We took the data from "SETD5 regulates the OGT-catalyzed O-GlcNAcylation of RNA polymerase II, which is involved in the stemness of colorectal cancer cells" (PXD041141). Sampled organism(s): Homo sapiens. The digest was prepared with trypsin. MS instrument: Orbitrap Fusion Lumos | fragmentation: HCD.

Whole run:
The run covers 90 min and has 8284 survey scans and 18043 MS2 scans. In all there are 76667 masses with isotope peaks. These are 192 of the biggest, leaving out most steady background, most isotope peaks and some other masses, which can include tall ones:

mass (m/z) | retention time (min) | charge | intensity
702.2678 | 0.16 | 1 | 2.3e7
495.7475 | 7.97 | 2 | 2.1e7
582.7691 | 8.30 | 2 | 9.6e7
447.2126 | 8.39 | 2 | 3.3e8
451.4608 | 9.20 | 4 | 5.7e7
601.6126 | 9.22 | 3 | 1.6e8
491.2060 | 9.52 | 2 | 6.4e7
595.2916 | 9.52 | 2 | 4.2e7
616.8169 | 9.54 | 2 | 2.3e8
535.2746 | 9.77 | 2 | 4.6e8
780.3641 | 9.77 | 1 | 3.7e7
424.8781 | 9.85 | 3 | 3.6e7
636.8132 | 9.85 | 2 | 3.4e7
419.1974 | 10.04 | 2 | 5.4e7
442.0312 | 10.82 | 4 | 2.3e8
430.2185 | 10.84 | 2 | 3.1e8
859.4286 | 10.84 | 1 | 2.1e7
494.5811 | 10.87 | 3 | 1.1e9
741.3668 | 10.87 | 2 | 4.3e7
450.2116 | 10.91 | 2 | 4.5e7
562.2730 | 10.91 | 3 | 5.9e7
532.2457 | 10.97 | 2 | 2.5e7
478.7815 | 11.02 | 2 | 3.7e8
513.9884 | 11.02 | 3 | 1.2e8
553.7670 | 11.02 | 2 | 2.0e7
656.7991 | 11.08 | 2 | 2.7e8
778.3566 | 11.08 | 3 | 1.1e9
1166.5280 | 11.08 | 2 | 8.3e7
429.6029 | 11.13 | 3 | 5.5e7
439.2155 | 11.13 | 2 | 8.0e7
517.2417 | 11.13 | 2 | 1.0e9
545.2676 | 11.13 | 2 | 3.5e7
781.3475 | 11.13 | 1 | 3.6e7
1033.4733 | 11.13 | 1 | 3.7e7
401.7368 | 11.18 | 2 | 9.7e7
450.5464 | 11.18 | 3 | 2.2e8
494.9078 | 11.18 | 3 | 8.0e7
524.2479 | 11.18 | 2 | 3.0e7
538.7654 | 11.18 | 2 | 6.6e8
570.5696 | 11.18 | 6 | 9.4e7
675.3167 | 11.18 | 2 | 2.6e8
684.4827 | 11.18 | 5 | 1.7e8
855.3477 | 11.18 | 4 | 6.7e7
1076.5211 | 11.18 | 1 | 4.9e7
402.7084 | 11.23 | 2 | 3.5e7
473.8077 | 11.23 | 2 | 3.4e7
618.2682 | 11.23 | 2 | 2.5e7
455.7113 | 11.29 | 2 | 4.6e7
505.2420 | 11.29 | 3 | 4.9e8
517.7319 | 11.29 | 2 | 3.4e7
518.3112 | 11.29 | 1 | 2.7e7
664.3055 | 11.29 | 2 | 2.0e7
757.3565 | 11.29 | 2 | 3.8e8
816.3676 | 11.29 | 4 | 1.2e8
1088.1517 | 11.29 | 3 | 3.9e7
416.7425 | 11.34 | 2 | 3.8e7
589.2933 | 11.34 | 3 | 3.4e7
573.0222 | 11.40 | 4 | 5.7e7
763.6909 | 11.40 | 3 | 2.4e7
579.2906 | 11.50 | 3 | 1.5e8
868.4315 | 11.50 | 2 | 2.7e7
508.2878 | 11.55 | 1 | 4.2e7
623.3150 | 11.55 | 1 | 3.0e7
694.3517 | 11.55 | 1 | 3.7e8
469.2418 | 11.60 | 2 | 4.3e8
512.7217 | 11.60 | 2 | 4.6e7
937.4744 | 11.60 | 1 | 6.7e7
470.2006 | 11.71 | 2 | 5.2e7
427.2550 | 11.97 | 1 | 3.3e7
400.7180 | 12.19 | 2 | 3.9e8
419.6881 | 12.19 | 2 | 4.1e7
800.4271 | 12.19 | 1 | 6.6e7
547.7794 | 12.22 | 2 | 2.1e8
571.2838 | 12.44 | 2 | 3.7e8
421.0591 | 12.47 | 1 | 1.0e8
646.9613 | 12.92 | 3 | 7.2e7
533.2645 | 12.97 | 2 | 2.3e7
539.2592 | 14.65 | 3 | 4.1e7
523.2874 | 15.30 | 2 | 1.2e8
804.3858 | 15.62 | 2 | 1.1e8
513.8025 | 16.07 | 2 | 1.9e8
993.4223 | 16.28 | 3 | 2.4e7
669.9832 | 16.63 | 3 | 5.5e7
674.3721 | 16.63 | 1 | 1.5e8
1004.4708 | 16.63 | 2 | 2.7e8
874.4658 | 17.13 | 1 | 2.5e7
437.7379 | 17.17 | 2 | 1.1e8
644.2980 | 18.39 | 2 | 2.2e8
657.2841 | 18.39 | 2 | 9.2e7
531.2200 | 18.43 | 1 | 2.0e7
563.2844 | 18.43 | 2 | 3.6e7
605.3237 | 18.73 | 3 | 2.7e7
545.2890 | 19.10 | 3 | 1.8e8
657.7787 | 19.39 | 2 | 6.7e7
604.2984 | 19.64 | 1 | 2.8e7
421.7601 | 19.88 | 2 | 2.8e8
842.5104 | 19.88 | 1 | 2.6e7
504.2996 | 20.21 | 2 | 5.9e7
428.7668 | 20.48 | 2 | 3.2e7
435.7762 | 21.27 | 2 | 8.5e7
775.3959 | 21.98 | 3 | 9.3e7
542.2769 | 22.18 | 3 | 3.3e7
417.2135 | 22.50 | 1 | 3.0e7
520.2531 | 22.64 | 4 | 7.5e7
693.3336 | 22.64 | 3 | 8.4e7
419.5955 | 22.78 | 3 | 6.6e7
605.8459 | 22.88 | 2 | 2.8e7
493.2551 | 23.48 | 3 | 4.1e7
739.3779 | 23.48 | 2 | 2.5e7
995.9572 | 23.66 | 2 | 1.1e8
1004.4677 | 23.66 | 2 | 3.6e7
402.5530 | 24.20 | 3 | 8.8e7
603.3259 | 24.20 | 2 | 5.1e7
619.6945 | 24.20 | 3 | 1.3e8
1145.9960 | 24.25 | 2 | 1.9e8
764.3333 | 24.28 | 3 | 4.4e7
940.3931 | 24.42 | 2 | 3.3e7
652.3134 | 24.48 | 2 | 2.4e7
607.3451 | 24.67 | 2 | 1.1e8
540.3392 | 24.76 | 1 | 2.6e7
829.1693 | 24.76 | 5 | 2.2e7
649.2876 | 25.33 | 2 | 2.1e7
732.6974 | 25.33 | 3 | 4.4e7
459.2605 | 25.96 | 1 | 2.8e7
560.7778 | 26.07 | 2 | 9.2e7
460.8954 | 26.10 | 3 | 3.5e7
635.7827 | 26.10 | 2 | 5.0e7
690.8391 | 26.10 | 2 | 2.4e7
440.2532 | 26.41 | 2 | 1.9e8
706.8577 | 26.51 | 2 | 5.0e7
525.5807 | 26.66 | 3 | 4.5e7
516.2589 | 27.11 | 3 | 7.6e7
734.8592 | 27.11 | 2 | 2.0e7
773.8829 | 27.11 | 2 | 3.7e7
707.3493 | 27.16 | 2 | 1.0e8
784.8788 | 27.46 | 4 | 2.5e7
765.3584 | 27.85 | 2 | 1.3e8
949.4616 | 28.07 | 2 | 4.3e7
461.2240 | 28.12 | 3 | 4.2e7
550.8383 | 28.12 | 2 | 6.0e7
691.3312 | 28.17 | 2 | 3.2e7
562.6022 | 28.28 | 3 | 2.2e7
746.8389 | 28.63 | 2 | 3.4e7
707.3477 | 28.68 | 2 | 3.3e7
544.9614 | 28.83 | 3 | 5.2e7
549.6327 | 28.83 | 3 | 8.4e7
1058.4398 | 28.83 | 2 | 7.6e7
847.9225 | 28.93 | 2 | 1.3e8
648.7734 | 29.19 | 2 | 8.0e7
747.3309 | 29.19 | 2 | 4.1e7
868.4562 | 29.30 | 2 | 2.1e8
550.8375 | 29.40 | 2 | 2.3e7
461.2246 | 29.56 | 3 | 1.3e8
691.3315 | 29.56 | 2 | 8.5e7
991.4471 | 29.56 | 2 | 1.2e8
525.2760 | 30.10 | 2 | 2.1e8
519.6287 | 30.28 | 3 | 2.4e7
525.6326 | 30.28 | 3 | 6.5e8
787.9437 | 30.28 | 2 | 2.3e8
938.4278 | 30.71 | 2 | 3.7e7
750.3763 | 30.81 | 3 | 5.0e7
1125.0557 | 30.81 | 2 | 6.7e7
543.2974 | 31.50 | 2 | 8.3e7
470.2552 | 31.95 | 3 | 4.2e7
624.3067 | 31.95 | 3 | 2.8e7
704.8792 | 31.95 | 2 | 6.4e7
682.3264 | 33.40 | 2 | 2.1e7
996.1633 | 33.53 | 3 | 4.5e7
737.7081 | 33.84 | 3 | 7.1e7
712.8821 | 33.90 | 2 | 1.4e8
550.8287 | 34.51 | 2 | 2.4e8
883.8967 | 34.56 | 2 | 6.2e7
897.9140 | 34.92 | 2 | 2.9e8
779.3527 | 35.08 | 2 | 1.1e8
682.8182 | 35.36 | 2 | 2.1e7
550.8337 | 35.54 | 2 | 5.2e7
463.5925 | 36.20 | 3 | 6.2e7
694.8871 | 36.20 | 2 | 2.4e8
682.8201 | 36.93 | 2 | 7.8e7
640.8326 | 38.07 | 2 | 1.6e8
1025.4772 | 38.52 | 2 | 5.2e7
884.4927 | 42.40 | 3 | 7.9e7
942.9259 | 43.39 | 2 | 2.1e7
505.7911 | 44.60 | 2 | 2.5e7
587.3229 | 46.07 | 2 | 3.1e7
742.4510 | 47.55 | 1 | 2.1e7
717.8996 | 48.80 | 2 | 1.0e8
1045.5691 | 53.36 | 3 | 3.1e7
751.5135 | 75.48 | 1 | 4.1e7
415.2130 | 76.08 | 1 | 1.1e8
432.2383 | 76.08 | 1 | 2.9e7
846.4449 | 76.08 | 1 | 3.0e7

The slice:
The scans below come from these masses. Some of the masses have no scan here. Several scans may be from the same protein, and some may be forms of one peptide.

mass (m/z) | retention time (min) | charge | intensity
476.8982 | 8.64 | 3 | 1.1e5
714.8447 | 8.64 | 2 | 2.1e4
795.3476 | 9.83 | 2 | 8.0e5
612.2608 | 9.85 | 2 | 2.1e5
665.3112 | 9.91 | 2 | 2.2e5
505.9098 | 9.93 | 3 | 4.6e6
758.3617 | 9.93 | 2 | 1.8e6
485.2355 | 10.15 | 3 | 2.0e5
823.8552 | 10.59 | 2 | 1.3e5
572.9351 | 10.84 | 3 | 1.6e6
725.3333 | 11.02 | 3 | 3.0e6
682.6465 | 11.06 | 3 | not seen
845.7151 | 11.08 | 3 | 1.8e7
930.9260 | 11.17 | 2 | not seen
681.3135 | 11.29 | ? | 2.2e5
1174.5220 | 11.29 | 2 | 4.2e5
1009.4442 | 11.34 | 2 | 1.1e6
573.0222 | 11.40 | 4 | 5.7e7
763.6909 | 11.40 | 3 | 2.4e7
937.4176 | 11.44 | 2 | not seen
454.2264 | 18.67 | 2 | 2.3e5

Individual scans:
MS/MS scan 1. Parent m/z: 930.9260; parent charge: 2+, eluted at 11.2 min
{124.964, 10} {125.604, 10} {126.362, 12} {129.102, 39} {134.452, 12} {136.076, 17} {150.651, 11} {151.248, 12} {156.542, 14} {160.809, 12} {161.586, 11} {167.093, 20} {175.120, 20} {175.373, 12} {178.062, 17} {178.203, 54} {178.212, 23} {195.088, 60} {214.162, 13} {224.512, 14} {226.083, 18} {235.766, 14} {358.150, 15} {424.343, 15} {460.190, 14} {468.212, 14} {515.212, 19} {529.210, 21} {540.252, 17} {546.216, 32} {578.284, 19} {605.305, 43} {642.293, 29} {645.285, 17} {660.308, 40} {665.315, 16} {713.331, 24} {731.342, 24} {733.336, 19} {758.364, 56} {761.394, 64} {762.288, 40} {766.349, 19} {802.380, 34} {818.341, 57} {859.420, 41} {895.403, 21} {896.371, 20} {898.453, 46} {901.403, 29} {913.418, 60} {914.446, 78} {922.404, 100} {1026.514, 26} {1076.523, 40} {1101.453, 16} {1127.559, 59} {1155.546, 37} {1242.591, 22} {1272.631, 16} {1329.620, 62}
What each peak is: 175.120 = y1 +R; 605.305 = y6; 761.394 = y8 +GV; 898.453 = y9 +H; 1026.514 = y11 +GA; 1127.559 = y12 +T; 1242.591 = y13 +D; 1329.620 = y14 +S; 665.315 = y14^2+; 758.364 = y16^2+ +SV; 515.212 = b6-NH3
Hits:
#1 GSSNSVSDTGAHGVQGSSAR 90%

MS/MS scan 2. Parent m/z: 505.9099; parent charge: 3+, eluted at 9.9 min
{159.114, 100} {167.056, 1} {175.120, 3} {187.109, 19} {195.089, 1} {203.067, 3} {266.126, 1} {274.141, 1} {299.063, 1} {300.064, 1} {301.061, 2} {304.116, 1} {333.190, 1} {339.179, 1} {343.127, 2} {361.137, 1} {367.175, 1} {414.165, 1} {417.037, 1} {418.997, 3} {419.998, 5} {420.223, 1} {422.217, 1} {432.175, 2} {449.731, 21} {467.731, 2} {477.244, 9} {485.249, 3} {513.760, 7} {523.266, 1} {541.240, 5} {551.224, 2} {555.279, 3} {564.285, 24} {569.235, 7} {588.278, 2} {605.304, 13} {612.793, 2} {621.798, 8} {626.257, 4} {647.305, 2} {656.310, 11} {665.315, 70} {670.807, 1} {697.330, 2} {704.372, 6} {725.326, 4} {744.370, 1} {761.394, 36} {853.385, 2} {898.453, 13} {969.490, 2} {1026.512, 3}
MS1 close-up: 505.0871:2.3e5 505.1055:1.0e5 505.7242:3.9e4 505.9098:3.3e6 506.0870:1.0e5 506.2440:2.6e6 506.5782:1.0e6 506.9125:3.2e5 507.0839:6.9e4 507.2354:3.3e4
Against scan 1, this peptide measures about 345.13 Da lighter. The peaks in common include that scan's y1, y6, y8, y9, y11 and y14^2+.
What each peak is: 175.120 = y1 +R; 333.190 = y3 +SA; 420.223 = y4 +S; 477.244 = y5 +G; 605.304 = y6 +Q; 704.372 = y7 +V; 761.394 = y8 +G; 898.453 = y9 +H; 449.731 = y9^2+; 969.490 = y10 +A; 485.249 = y10^2+; 1026.512 = y11 +G; 513.760 = y11^2+; 564.285 = y12^2+ +T; 621.798 = y13^2+ +D; 665.315 = y14^2+ +S; 187.109 = b2 +SV; 274.141 = b3 +S; 588.278 = y6-NH3; 744.370 = y8-NH3; 555.279 = y12-H2O^2+; 612.793 = y13-H2O^2+; 656.310 = y14-H2O^2+; 159.114 = a2; 195.089 = HG internal; 203.067 = SD internal; 266.126 = GAH internal; 304.116 = SDT internal; 361.137 = SDTG internal; 367.175 = TGAH internal; 422.217 = HGVQ internal
Hits:
#1 SVSDTGAHGVQGSSAR 99%

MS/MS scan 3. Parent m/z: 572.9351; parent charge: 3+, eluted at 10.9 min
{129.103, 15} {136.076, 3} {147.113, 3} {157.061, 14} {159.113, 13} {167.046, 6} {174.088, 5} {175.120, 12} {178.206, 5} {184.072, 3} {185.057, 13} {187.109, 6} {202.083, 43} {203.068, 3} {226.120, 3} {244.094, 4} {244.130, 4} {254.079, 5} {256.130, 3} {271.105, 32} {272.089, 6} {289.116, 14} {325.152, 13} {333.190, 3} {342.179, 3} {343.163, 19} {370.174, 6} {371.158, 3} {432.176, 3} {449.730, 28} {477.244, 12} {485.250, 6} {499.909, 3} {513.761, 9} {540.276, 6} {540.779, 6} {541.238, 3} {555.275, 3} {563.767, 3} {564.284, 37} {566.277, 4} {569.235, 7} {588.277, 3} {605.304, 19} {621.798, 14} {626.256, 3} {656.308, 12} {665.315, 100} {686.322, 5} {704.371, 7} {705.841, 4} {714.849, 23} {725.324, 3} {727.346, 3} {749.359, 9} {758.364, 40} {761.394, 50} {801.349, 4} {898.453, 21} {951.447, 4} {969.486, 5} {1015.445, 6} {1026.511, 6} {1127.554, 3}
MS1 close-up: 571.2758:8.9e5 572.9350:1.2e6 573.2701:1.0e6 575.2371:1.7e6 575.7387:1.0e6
Relative to scan 1, the neutral mass is about 144.05 Da lighter. Recurring here: scan 1's y1, y6, y8, y9, y11, y12, y14^2+ and y16^2+.
What each peak is: 175.120 = y1 +R; 333.190 = y3 +SA; 477.244 = y5 +GS; 605.304 = y6 +Q; 704.371 = y7 +V; 761.394 = y8 +G; 898.453 = y9 +H; 449.730 = y9^2+; 969.486 = y10 +A; 485.250 = y10^2+; 1026.511 = y11 +G; 513.761 = y11^2+; 1127.554 = y12 +T; 564.284 = y12^2+; 621.798 = y13^2+ +D; 665.315 = y14^2+ +S; 714.849 = y15^2+ +V; 758.364 = y16^2+ +S; 202.083 = b2 +SN; 289.116 = b3 +S; 588.277 = y6-NH3; 555.275 = y12-H2O^2+; 656.308 = y14-H2O^2+; 705.841 = y15-H2O^2+; 749.359 = y16-H2O^2+; 184.072 = b2-H2O; 185.057 = b2-NH3; 271.105 = b3-H2O; 272.089 = b3-NH3; 370.174 = b4-H2O; 371.158 = b4-NH3; 801.349 = b9-H2O; 174.088 = a2; 159.113 = SV-CO internal; 187.109 = SV internal; 203.068 = SD internal; 342.179 = GVQG internal
Hits:
#1 SNSVSDTGAHGVQGSSAR 99%

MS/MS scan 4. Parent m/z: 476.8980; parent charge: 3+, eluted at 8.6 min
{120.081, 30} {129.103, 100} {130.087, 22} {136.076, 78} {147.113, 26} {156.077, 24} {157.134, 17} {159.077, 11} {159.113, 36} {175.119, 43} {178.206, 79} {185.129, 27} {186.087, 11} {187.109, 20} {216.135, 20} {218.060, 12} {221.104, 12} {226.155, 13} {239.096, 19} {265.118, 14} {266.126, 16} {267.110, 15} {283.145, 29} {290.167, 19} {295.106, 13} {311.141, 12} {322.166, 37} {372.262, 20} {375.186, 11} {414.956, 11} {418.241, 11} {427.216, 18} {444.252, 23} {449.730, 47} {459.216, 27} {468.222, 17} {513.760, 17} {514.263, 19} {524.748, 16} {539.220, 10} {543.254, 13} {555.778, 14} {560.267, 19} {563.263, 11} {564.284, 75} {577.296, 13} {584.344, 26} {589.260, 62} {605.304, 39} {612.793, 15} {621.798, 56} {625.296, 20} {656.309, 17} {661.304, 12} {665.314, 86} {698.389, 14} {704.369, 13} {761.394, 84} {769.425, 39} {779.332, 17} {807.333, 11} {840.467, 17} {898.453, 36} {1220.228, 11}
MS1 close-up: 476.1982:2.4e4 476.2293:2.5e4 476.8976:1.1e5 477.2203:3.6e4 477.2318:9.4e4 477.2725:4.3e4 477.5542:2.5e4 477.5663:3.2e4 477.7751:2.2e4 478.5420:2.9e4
Against scan 2, this peptide measures about 87.04 Da lighter. The peaks in common include scan 2's y7, y8, y9, y9^2+, y11^2+, y12^2+, y13^2+ and y14^2+. Moved by the same mass: scan 2's b3 to 187.109 (b2 here).
What each peak is: 175.119 = y1 +R; 605.304 = y6; 704.369 = y7 +V; 761.394 = y8 +G; 898.453 = y9 +H; 449.730 = y9^2+; 513.760 = y11^2+ +GA; 564.284 = y12^2+ +T; 621.798 = y13^2+ +D; 665.314 = y14^2+ +S; 187.109 = b2 +VS; 612.793 = y13-H2O^2+; 656.309 = y14-H2O^2+; 159.113 = a2; 266.126 = GAH internal; 514.263 = y11^2+ iso1
Hits:
#1 VSDTGAHGVQGSSAR 99%

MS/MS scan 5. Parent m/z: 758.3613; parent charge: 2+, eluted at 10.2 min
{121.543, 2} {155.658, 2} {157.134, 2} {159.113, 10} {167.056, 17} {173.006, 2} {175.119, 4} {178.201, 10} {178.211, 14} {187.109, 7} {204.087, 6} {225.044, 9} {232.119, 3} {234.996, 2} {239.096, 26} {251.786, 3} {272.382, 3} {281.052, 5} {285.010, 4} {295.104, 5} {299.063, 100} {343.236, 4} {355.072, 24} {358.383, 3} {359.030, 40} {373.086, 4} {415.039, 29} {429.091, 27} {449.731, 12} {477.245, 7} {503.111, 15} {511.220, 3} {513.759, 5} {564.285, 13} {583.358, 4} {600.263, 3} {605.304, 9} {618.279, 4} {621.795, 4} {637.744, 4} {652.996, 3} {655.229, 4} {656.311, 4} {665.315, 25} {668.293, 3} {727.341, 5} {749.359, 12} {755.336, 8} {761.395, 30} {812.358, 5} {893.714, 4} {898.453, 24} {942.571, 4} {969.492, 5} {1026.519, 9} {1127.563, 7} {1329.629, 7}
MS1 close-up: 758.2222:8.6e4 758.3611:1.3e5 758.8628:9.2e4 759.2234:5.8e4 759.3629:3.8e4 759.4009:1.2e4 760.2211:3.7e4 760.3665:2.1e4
The same neutral mass as scan 2, in a different charge state and at about the same time. Recurring here: scan 2's y9, y9^2+, y10, y11, y11^2+, y12^2+, y13^2+ and y14^2+.
What each peak is: 175.119 = y1 +R; 477.245 = y5; 605.304 = y6 +Q; 761.395 = y8 +GV; 898.453 = y9 +H; 449.731 = y9^2+; 969.492 = y10 +A; 1026.519 = y11 +G; 513.759 = y11^2+; 1127.563 = y12 +T; 564.285 = y12^2+; 621.795 = y13^2+ +D; 1329.629 = y14 +S; 665.315 = y14^2+; 187.109 = b2 +SV; 618.279 = b7; 755.336 = b8 +H; 812.358 = b9 +G; 656.311 = y14-H2O^2+; 600.263 = b7-H2O; 159.113 = a2; 727.341 = a8; 749.359 = parent-H2O^2+
Hits:
#1 SVSDTGAHGVQGSSAR 99%

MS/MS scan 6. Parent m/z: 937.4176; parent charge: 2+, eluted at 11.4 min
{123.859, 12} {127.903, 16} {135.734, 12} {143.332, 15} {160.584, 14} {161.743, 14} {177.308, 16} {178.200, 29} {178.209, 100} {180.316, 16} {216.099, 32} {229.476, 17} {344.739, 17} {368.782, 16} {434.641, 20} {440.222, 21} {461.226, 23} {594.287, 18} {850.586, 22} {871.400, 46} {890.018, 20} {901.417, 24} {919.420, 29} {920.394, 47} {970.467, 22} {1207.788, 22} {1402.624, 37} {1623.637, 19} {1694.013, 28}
What each peak is: 440.222 = y4; 871.400 = y9; 970.467 = y10 +V; 1402.624 = y15; 216.099 = b3 +SAG
Hits:
#1 SAGAGQGSSNSVSDTGAHGVQ 90%

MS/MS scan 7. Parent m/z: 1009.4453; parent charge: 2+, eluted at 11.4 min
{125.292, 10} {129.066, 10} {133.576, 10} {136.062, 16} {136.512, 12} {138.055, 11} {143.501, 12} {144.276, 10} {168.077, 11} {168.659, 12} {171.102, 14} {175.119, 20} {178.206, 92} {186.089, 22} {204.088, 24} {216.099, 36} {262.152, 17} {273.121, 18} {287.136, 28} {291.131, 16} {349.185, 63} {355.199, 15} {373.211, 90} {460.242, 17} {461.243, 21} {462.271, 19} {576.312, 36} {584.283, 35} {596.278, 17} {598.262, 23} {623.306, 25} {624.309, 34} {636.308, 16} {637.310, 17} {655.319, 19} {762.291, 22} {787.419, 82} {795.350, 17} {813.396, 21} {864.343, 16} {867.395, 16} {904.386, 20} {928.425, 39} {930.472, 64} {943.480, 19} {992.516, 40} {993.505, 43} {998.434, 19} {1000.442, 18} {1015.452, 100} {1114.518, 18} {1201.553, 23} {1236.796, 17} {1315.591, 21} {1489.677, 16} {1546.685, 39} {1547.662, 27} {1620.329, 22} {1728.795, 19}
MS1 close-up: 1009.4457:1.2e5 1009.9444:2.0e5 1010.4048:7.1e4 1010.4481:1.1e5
Against scan 6, the neutral mass is about 144.06 Da heavier. Shared peaks include scan 6's b3. Moved by the same mass: scan 6's y4 to 584.283 (y6 here), y9 to 1015.452 (y11 here), y10 to 1114.518 (y12 here), y15 to 1546.685 (y17 here).
What each peak is: 291.131 = y3 +QGS; 584.283 = y6 +HGV; 655.319 = y7 +A; 813.396 = y9 +TG; 928.425 = y10 +D; 1015.452 = y11 +S; 1114.518 = y12 +V; 1201.553 = y13 +S; 1315.591 = y14 +N; 1489.677 = y16 +SS; 1546.685 = y17 +G; 216.099 = b3 +SAG; 287.136 = b4 +A; 904.386 = b11; 273.121 = y3-H2O; 637.310 = y7-H2O; 998.434 = y11-NH3; 598.262 = b8-H2O; 1000.442 = parent-H2O^2+; 186.089 = GAG internal
Hits:
#1 SAGAGQGSSNSVSDTGAHGVQGS 99%

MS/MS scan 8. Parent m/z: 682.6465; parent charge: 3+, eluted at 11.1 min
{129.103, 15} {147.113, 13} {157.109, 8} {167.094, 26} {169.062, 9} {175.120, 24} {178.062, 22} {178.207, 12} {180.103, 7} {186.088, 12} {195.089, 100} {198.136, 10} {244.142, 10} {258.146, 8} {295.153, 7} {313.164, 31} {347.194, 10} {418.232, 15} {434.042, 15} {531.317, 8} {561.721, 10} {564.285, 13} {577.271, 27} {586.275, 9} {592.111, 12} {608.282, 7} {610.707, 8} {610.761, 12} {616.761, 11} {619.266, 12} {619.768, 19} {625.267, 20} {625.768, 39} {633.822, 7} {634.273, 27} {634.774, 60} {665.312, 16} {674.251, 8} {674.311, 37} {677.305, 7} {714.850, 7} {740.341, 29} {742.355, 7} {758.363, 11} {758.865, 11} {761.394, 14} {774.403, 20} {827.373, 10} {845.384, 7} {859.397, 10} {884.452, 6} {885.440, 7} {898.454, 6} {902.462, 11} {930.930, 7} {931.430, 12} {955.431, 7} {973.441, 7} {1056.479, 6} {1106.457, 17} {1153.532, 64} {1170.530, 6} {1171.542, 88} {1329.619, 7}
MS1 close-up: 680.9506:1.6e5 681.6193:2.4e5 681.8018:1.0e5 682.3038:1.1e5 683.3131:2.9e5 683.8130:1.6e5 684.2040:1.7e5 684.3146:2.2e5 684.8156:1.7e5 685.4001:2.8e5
Relative to scan 1, this peptide measures about 185.08 Da heavier. The peaks in common include that scan's y1, y8, y9, y14, y14^2+ and y16^2+.
What each peak is: 175.120 = y1 +R; 761.394 = y8; 898.454 = y9 +H; 564.285 = y12^2+ +TGA; 1329.619 = y14 +SD; 665.312 = y14^2+; 714.850 = y15^2+ +V; 758.363 = y16^2+ +S; 930.930 = y20^2+; 186.088 = b2 +GQ; 157.109 = y1-H2O; 169.062 = b2-NH3; 634.273 = b14-H2O^2+; 758.865 = y16^2+ iso1; 931.430 = y20^2+ iso1
Hits:
#1 GQGSSNSVSDTGAHGVQGSSAR 90%

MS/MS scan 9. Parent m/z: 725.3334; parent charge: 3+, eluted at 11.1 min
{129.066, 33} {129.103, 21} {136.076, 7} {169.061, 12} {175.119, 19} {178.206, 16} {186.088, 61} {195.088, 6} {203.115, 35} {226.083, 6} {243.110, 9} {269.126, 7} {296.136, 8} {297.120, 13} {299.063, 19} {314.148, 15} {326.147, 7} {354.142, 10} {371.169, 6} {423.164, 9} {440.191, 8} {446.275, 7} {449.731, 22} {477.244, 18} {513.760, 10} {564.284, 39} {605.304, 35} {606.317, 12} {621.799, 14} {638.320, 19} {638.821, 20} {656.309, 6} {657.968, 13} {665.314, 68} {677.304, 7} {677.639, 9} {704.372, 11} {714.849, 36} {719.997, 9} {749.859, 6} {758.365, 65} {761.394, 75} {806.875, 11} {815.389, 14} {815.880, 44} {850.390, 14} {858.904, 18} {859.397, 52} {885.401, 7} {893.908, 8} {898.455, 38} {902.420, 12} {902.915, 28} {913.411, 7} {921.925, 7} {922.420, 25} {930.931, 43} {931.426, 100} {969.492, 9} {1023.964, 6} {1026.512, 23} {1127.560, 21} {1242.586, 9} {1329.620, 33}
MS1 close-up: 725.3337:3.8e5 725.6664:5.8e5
Relative to scan 8, this peptide measures about 128.06 Da heavier. Recurring here: that scan's y8, y9, y12^2+, y14, y14^2+, y15^2+, y16^2+ and y20^2+. Shifted by that mass: scan 8's b2 to 314.148 (b4 here).
What each peak is: 175.119 = y1 +R; 477.244 = y5; 605.304 = y6 +Q; 704.372 = y7 +V; 761.394 = y8 +G; 898.455 = y9 +H; 449.731 = y9^2+; 969.492 = y10 +A; 1026.512 = y11 +G; 513.760 = y11^2+; 1127.560 = y12 +T; 564.284 = y12^2+; 1242.586 = y13 +D; 621.799 = y13^2+; 1329.620 = y14 +S; 665.314 = y14^2+; 714.849 = y15^2+ +V; 758.365 = y16^2+ +S; 815.389 = y17^2+ +N; 858.904 = y18^2+ +S; 902.420 = y19^2+ +S; 930.931 = y20^2+ +G; 129.066 = b2 +GA; 186.088 = b3 +G; 314.148 = b4 +Q; 371.169 = b5 +G; 656.309 = y14-H2O^2+; 806.875 = y17-NH3^2+; 850.390 = y18-NH3^2+; 893.908 = y19-NH3^2+; 921.925 = y20-H2O^2+; 922.420 = y20-NH3^2+; 296.136 = b4-H2O; 297.120 = b4-NH3; 354.142 = b5-NH3; 440.191 = b6-H2O; 195.088 = HG internal; 243.110 = GQG internal
Hits:
#1 GAGQGSSNSVSDTGAHGVQGSSAR 99%

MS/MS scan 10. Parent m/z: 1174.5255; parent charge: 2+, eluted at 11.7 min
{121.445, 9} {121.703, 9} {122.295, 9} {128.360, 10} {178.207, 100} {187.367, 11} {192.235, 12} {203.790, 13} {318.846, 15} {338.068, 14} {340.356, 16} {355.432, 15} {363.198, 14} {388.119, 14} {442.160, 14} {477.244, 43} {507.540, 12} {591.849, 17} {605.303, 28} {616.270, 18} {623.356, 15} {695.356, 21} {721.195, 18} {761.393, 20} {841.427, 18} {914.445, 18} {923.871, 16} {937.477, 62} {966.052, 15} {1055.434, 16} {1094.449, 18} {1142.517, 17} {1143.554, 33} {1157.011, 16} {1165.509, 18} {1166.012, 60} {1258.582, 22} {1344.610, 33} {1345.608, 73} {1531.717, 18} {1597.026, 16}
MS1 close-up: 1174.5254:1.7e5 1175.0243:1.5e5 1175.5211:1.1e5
What each peak is: 477.244 = y5; 605.303 = y6 +Q; 761.393 = y8 +GV; 914.445 = y9 +H[+15.9949]; 1143.554 = y12 +TGA; 1258.582 = y13 +D; 1345.608 = y14 +S; 1531.717 = y16 +SV; 616.270 = b8; 1166.012 = parent-NH3^2+
Hits:
#1 SAGAGQGSSNSVSDTGAH[+15.9949]GVQGSSAR 40%
#2 other 60%

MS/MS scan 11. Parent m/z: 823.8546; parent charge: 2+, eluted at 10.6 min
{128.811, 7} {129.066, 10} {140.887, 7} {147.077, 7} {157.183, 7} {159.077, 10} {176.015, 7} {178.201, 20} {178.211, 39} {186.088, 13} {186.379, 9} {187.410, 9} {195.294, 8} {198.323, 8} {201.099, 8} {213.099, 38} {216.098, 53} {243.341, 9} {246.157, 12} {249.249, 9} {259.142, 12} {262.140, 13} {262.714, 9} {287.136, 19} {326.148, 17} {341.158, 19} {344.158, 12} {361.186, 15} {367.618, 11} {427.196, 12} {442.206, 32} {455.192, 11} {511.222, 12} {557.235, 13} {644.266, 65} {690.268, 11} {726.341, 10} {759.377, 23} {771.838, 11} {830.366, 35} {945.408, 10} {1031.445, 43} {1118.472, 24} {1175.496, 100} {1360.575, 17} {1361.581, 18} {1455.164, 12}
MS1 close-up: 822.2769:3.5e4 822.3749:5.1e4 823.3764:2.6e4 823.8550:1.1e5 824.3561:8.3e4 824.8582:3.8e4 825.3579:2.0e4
Against scan 6, the neutral mass is about 227.13 Da lighter. The peaks in common include scan 6's b3. Moved by the same mass: scan 6's y4 to 213.099 (y2 here), y9 to 644.266 (y7 here), y15 to 1175.496 (y13 here).
What each peak is: 213.099 = y2 +HG; 341.158 = y4 +GA; 442.206 = y5 +T; 557.235 = y6 +D; 644.266 = y7 +S; 830.366 = y9 +SV; 1031.445 = y11 +SN; 1118.472 = y12 +S; 1175.496 = y13 +G; 1360.575 = y15 +GQ; 159.077 = b2 +SA; 216.098 = b3 +G; 287.136 = b4 +A; 344.158 = b5 +G; 326.148 = b5-H2O; 455.192 = b6-NH3; 259.142 = a4; 129.066 = AG internal; 186.088 = GQ internal; 1361.581 = y15 iso1
Hits:
#1 SAGAGQGSSNSVSDTGAHG 99%

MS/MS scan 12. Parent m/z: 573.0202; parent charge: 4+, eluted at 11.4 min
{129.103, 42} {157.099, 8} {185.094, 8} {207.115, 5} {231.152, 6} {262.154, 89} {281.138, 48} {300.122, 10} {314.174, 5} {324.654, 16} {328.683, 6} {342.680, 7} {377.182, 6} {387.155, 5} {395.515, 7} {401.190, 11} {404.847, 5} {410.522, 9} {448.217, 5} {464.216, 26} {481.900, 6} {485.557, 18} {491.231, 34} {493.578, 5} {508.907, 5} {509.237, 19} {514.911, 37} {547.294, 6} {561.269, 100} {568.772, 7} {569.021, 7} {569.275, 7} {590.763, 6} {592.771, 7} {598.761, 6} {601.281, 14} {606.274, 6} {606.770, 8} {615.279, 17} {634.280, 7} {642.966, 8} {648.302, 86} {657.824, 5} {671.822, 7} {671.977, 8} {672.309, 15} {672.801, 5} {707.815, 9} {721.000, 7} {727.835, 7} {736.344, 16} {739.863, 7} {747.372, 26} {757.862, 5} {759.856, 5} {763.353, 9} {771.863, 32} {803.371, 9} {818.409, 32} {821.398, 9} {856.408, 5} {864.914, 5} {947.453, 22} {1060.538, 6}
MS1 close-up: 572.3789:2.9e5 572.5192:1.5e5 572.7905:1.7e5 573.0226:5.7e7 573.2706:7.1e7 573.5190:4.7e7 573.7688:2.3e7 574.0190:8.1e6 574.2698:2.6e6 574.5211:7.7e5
What each peak is: 262.154 = y2 +SR; 377.182 = y3 +D; 464.216 = y4 +S; 561.269 = y5 +P; 281.138 = y5^2+; 648.302 = y6 +S; 324.654 = y6^2+; 747.372 = y7 +V; 818.409 = y8 +A; 947.453 = y9 +E; 1060.538 = y10 +L; 759.856 = y14^2+; 803.371 = y15^2+ +S; 642.966 = y18^3+ +PSH; 671.977 = y19^3+ +S; 721.000 = y20^3+ +F; 547.294 = b5; 342.680 = b6^2+ +H; 615.279 = b11^2+; 410.522 = b11^3+; 671.822 = b12^2+ +L; 448.217 = b12^3+; 736.344 = b13^2+ +E; 491.231 = b13^3+; 771.863 = b14^2+ +A; 514.911 = b14^3+; 821.398 = b15^2+ +V; 864.914 = b16^2+ +S; 606.274 = b11-H2O^2+; 606.770 = b11-NH3^2+; 727.835 = b13-NH3^2+; 763.353 = b14-NH3^2+; 856.408 = b16-NH3^2+; 568.772 = parent-NH3^4+; 157.099 = SP-CO internal; 185.094 = SP internal; 300.122 = PSD internal; 314.174 = LEA internal; 387.155 = SPSD internal; 569.021 = parent-NH3^4+ iso1; 569.275 = parent-NH3^4+ iso2; 672.309 = y19^3+ iso1
Hits:
#1 KFSPSHSSM[+15.9949]SHLEAVSPSDSR 99%

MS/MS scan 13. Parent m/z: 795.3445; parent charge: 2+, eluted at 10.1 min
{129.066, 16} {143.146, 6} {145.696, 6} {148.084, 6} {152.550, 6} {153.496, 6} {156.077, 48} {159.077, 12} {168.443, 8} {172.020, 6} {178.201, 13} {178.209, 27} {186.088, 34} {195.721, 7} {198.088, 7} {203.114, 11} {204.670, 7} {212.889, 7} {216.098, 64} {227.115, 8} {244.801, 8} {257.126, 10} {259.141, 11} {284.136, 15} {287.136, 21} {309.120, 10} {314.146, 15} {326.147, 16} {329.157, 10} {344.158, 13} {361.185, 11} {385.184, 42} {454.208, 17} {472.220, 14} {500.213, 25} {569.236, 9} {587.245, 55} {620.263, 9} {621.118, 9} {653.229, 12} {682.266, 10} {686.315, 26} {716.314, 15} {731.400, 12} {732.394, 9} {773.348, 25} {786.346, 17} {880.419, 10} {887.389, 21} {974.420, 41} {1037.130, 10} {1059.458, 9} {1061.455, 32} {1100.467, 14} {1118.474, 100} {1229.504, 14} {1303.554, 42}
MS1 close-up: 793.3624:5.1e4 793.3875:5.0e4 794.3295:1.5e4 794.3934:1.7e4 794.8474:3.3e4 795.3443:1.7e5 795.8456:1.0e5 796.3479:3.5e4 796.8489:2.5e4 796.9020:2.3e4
Against scan 11, the neutral mass is about 57.02 Da lighter. Shared peaks include scan 11's b2, b3, b4 and b5. Shifted by that mass: scan 11's y2 to 156.077 (y1 here), y4 to 284.136 (y3 here), y5 to 385.184 (y4 here), y6 to 500.213 (y5 here), y7 to 587.245 (y6 here).
What each peak is: 156.077 = y1 +H; 227.115 = y2 +A; 284.136 = y3 +G; 385.184 = y4 +T; 500.213 = y5 +D; 587.245 = y6 +S; 686.315 = y7 +V; 773.348 = y8 +S; 887.389 = y9 +N; 974.420 = y10 +S; 1061.455 = y11 +S; 1118.474 = y12 +G; 1303.554 = y14 +GQ; 716.314 = y16^2+ +GA; 159.077 = b2 +SA; 216.098 = b3 +G; 287.136 = b4 +A; 344.158 = b5 +G; 472.220 = b6 +Q; 569.236 = y6-H2O; 1100.467 = y12-H2O; 1229.504 = y13-NH3; 198.088 = b3-H2O; 326.147 = b5-H2O; 454.208 = b6-H2O; 259.141 = a4; 786.346 = parent-H2O^2+; 129.066 = AG internal; 186.088 = GQ internal; 257.126 = AGQ internal; 314.146 = GAGQ internal
Hits:
#1 SAGAGQGSSNSVSDTGAH 99%

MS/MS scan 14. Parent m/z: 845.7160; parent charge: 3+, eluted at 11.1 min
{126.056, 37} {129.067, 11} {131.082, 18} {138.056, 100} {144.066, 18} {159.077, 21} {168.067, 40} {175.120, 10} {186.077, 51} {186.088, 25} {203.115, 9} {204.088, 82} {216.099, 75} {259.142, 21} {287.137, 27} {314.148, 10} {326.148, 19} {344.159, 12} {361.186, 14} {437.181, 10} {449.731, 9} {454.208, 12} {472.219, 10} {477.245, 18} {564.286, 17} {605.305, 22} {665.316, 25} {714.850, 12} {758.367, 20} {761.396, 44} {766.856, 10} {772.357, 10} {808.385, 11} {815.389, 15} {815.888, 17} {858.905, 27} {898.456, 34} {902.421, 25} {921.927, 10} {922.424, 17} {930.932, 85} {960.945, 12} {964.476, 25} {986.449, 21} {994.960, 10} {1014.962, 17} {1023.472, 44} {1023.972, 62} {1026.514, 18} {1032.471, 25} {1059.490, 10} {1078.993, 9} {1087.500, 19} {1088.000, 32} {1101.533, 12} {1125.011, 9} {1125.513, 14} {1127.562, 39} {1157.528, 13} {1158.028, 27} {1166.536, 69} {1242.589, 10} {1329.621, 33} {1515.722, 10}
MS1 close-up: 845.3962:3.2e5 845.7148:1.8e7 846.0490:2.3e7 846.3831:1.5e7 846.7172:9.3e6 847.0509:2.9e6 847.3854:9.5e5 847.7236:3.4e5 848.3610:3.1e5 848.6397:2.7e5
What each peak is: 175.120 = y1 +R; 477.245 = y5; 605.305 = y6 +Q; 761.396 = y8 +GV; 898.456 = y9 +H; 449.731 = y9^2+; 1026.514 = y11 +GA; 1127.562 = y12 +T; 564.286 = y12^2+; 1242.589 = y13 +D; 1329.621 = y14 +S; 665.316 = y14^2+; 714.850 = y15^2+ +V; 1515.722 = y16 +S; 758.367 = y16^2+; 815.389 = y17^2+ +N; 858.905 = y18^2+ +S; 902.421 = y19^2+ +S; 930.932 = y20^2+ +G; 994.960 = y21^2+ +Q; 1023.472 = y22^2+ +G; 1087.500 = y24^2+ +GA; 159.077 = b2 +SA; 216.099 = b3 +G; 287.137 = b4 +A; 344.159 = b5 +G; 472.219 = b6 +Q; 921.927 = y20-H2O^2+; 922.424 = y20-NH3^2+; 986.449 = y21-NH3^2+; 1014.962 = y22-NH3^2+; 1078.993 = y24-NH3^2+; 326.148 = b5-H2O; 454.208 = b6-H2O; 131.082 = a2; 259.142 = a4; 138.056 = HexNAc fragment oxonium; 144.066 = HexNAc fragment oxonium; 168.067 = HexNAc-2H2O oxonium; 186.077 = HexNAc-H2O oxonium; 204.088 = HexNAc oxonium; 1166.536 = Y0^2+; 129.067 = AG internal; 186.088 = GQ internal; 314.148 = GAGQ internal; 815.888 = y17^2+ iso1; 1023.972 = y22^2+ iso1; 1088.000 = y24^2+ iso1
Hits:
#1 SAGAGQGSSNSVSDTGAHGVQGSSAR with O-linked sugar of composition HexNAc1 (+203.079 Da) (unlocalised) 90%

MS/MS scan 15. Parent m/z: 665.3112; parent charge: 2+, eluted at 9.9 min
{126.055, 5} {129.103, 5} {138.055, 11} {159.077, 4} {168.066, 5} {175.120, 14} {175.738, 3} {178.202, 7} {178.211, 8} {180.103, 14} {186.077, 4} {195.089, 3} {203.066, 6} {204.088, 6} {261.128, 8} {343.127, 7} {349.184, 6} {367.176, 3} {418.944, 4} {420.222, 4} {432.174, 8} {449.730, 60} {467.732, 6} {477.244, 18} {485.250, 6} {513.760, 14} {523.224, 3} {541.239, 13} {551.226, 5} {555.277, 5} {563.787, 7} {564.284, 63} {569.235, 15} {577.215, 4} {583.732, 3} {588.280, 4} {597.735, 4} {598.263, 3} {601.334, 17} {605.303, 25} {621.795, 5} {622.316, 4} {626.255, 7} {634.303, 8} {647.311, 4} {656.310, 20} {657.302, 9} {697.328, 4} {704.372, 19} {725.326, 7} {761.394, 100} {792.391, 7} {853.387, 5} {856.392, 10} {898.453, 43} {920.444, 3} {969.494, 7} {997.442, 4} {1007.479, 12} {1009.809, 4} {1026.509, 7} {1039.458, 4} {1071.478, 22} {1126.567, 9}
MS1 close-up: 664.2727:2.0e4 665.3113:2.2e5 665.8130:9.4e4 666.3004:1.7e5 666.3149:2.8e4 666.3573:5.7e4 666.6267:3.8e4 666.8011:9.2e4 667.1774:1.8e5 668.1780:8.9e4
Against scan 4, the neutral mass is about 99.06 Da lighter. Recurring here: that scan's y6, y7, y8, y9, y9^2+, y11^2+, y12^2+ and y13^2+.
What each peak is: 175.120 = y1 +R; 420.222 = y4 +SSA; 477.244 = y5 +G; 605.303 = y6 +Q; 704.372 = y7 +V; 761.394 = y8 +G; 898.453 = y9 +H; 449.730 = y9^2+; 969.494 = y10 +A; 485.250 = y10^2+; 1026.509 = y11 +G; 513.760 = y11^2+; 564.284 = y12^2+ +T; 621.795 = y13^2+ +D; 203.066 = b2 +SD; 432.174 = b5 +TGA; 569.235 = b6 +H; 626.255 = b7 +G; 725.326 = b8 +V; 853.387 = b9 +Q; 997.442 = b11 +GS; 588.280 = y6-NH3; 555.277 = y12-H2O^2+; 343.127 = b4-H2O; 551.226 = b6-H2O; 541.239 = a6; 598.263 = a7; 697.328 = a8; 656.310 = parent-H2O^2+; 159.077 = TG internal; 195.089 = HG internal; 367.176 = TGAH internal
Hits:
#1 SDTGAHGVQGSSAR 99%

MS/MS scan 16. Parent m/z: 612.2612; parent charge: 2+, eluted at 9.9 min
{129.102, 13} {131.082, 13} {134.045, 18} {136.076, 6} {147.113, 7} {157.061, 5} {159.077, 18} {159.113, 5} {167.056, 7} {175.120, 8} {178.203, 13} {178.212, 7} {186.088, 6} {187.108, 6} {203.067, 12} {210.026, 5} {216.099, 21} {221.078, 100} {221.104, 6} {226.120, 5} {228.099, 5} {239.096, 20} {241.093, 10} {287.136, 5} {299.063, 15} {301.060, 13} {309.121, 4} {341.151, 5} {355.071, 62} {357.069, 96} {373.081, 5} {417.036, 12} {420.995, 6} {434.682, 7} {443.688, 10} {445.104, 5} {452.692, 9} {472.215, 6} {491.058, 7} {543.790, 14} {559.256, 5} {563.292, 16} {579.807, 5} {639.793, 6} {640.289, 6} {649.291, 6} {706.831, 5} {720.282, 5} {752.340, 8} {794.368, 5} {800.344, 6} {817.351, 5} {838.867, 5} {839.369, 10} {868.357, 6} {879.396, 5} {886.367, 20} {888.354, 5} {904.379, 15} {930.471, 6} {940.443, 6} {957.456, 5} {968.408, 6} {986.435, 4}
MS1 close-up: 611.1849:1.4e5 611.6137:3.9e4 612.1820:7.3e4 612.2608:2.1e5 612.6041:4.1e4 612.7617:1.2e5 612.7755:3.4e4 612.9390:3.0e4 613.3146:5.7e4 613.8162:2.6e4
Relative to scan 13, this peptide measures about 366.17 Da lighter. Recurring here: that scan's b2, b3, b4 and b6. Shifted by that mass: that scan's y5 to 134.045 (y1 here), y6 to 221.078 (y2 here).
What each peak is: 134.045 = y1 +D; 221.078 = y2 +S; 159.077 = b2 +SA; 216.099 = b3 +G; 287.136 = b4 +A; 472.215 = b6 +GQ; 817.351 = b10; 904.379 = b11 +S; 203.067 = y2-H2O; 886.367 = b11-H2O; 131.082 = a2; 186.088 = GAG internal
Hits:
#1 SAGAGQGSSNSVSD 99%

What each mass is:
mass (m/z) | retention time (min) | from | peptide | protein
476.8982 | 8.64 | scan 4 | VSDTGAHGVQGSSAR | SETD5
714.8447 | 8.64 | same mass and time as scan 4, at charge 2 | VSDTGAHGVQGSSAR | SETD5
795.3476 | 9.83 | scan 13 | SAGAGQGSSNSVSDTGAH | SETD5
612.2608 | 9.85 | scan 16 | SAGAGQGSSNSVSD | SETD5
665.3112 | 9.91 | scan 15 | SDTGAHGVQGSSAR | SETD5
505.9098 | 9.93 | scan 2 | SVSDTGAHGVQGSSAR | SETD5
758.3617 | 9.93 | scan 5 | SVSDTGAHGVQGSSAR | SETD5
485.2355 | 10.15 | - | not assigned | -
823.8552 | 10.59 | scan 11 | SAGAGQGSSNSVSDTGAHG | SETD5
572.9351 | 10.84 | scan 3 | SNSVSDTGAHGVQGSSAR | SETD5
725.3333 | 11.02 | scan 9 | GAGQGSSNSVSDTGAHGVQGSSAR | SETD5
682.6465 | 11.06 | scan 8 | GQGSSNSVSDTGAHGVQGSSAR | SETD5
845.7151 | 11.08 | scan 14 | SAGAGQGSSNSVSDTGAHGVQGSSAR with O-linked sugar of composition HexNAc1 (+203.079 Da) (unlocalised) | SETD5
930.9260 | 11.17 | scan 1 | GSSNSVSDTGAHGVQGSSAR | SETD5
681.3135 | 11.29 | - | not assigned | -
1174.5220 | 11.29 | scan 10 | SAGAGQGSSNSVSDTGAH[+15.9949]GVQGSSAR (only a guess) | SETD5, if the peptide is right
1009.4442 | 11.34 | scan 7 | SAGAGQGSSNSVSDTGAHGVQGS | SETD5
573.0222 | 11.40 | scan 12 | KFSPSHSSM[+15.9949]SHLEAVSPSDSR | SETD5
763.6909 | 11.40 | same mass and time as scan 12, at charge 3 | KFSPSHSSM[+15.9949]SHLEAVSPSDSR | SETD5
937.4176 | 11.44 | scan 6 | SAGAGQGSSNSVSDTGAHGVQ | SETD5
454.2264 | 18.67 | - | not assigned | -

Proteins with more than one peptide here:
- Scans 1, 2, 3, 4, 5, 6, 7, 8, 9, 11, 12, 13, 14, 15 and 16: 14 peptides of Histone-lysine N-methyltransferase SETD5 (SETD5, Q9C0A6). These scans cover residues 1096-1121 and 1129-1149 of its 1442 residues. Scan 10 may belong here too.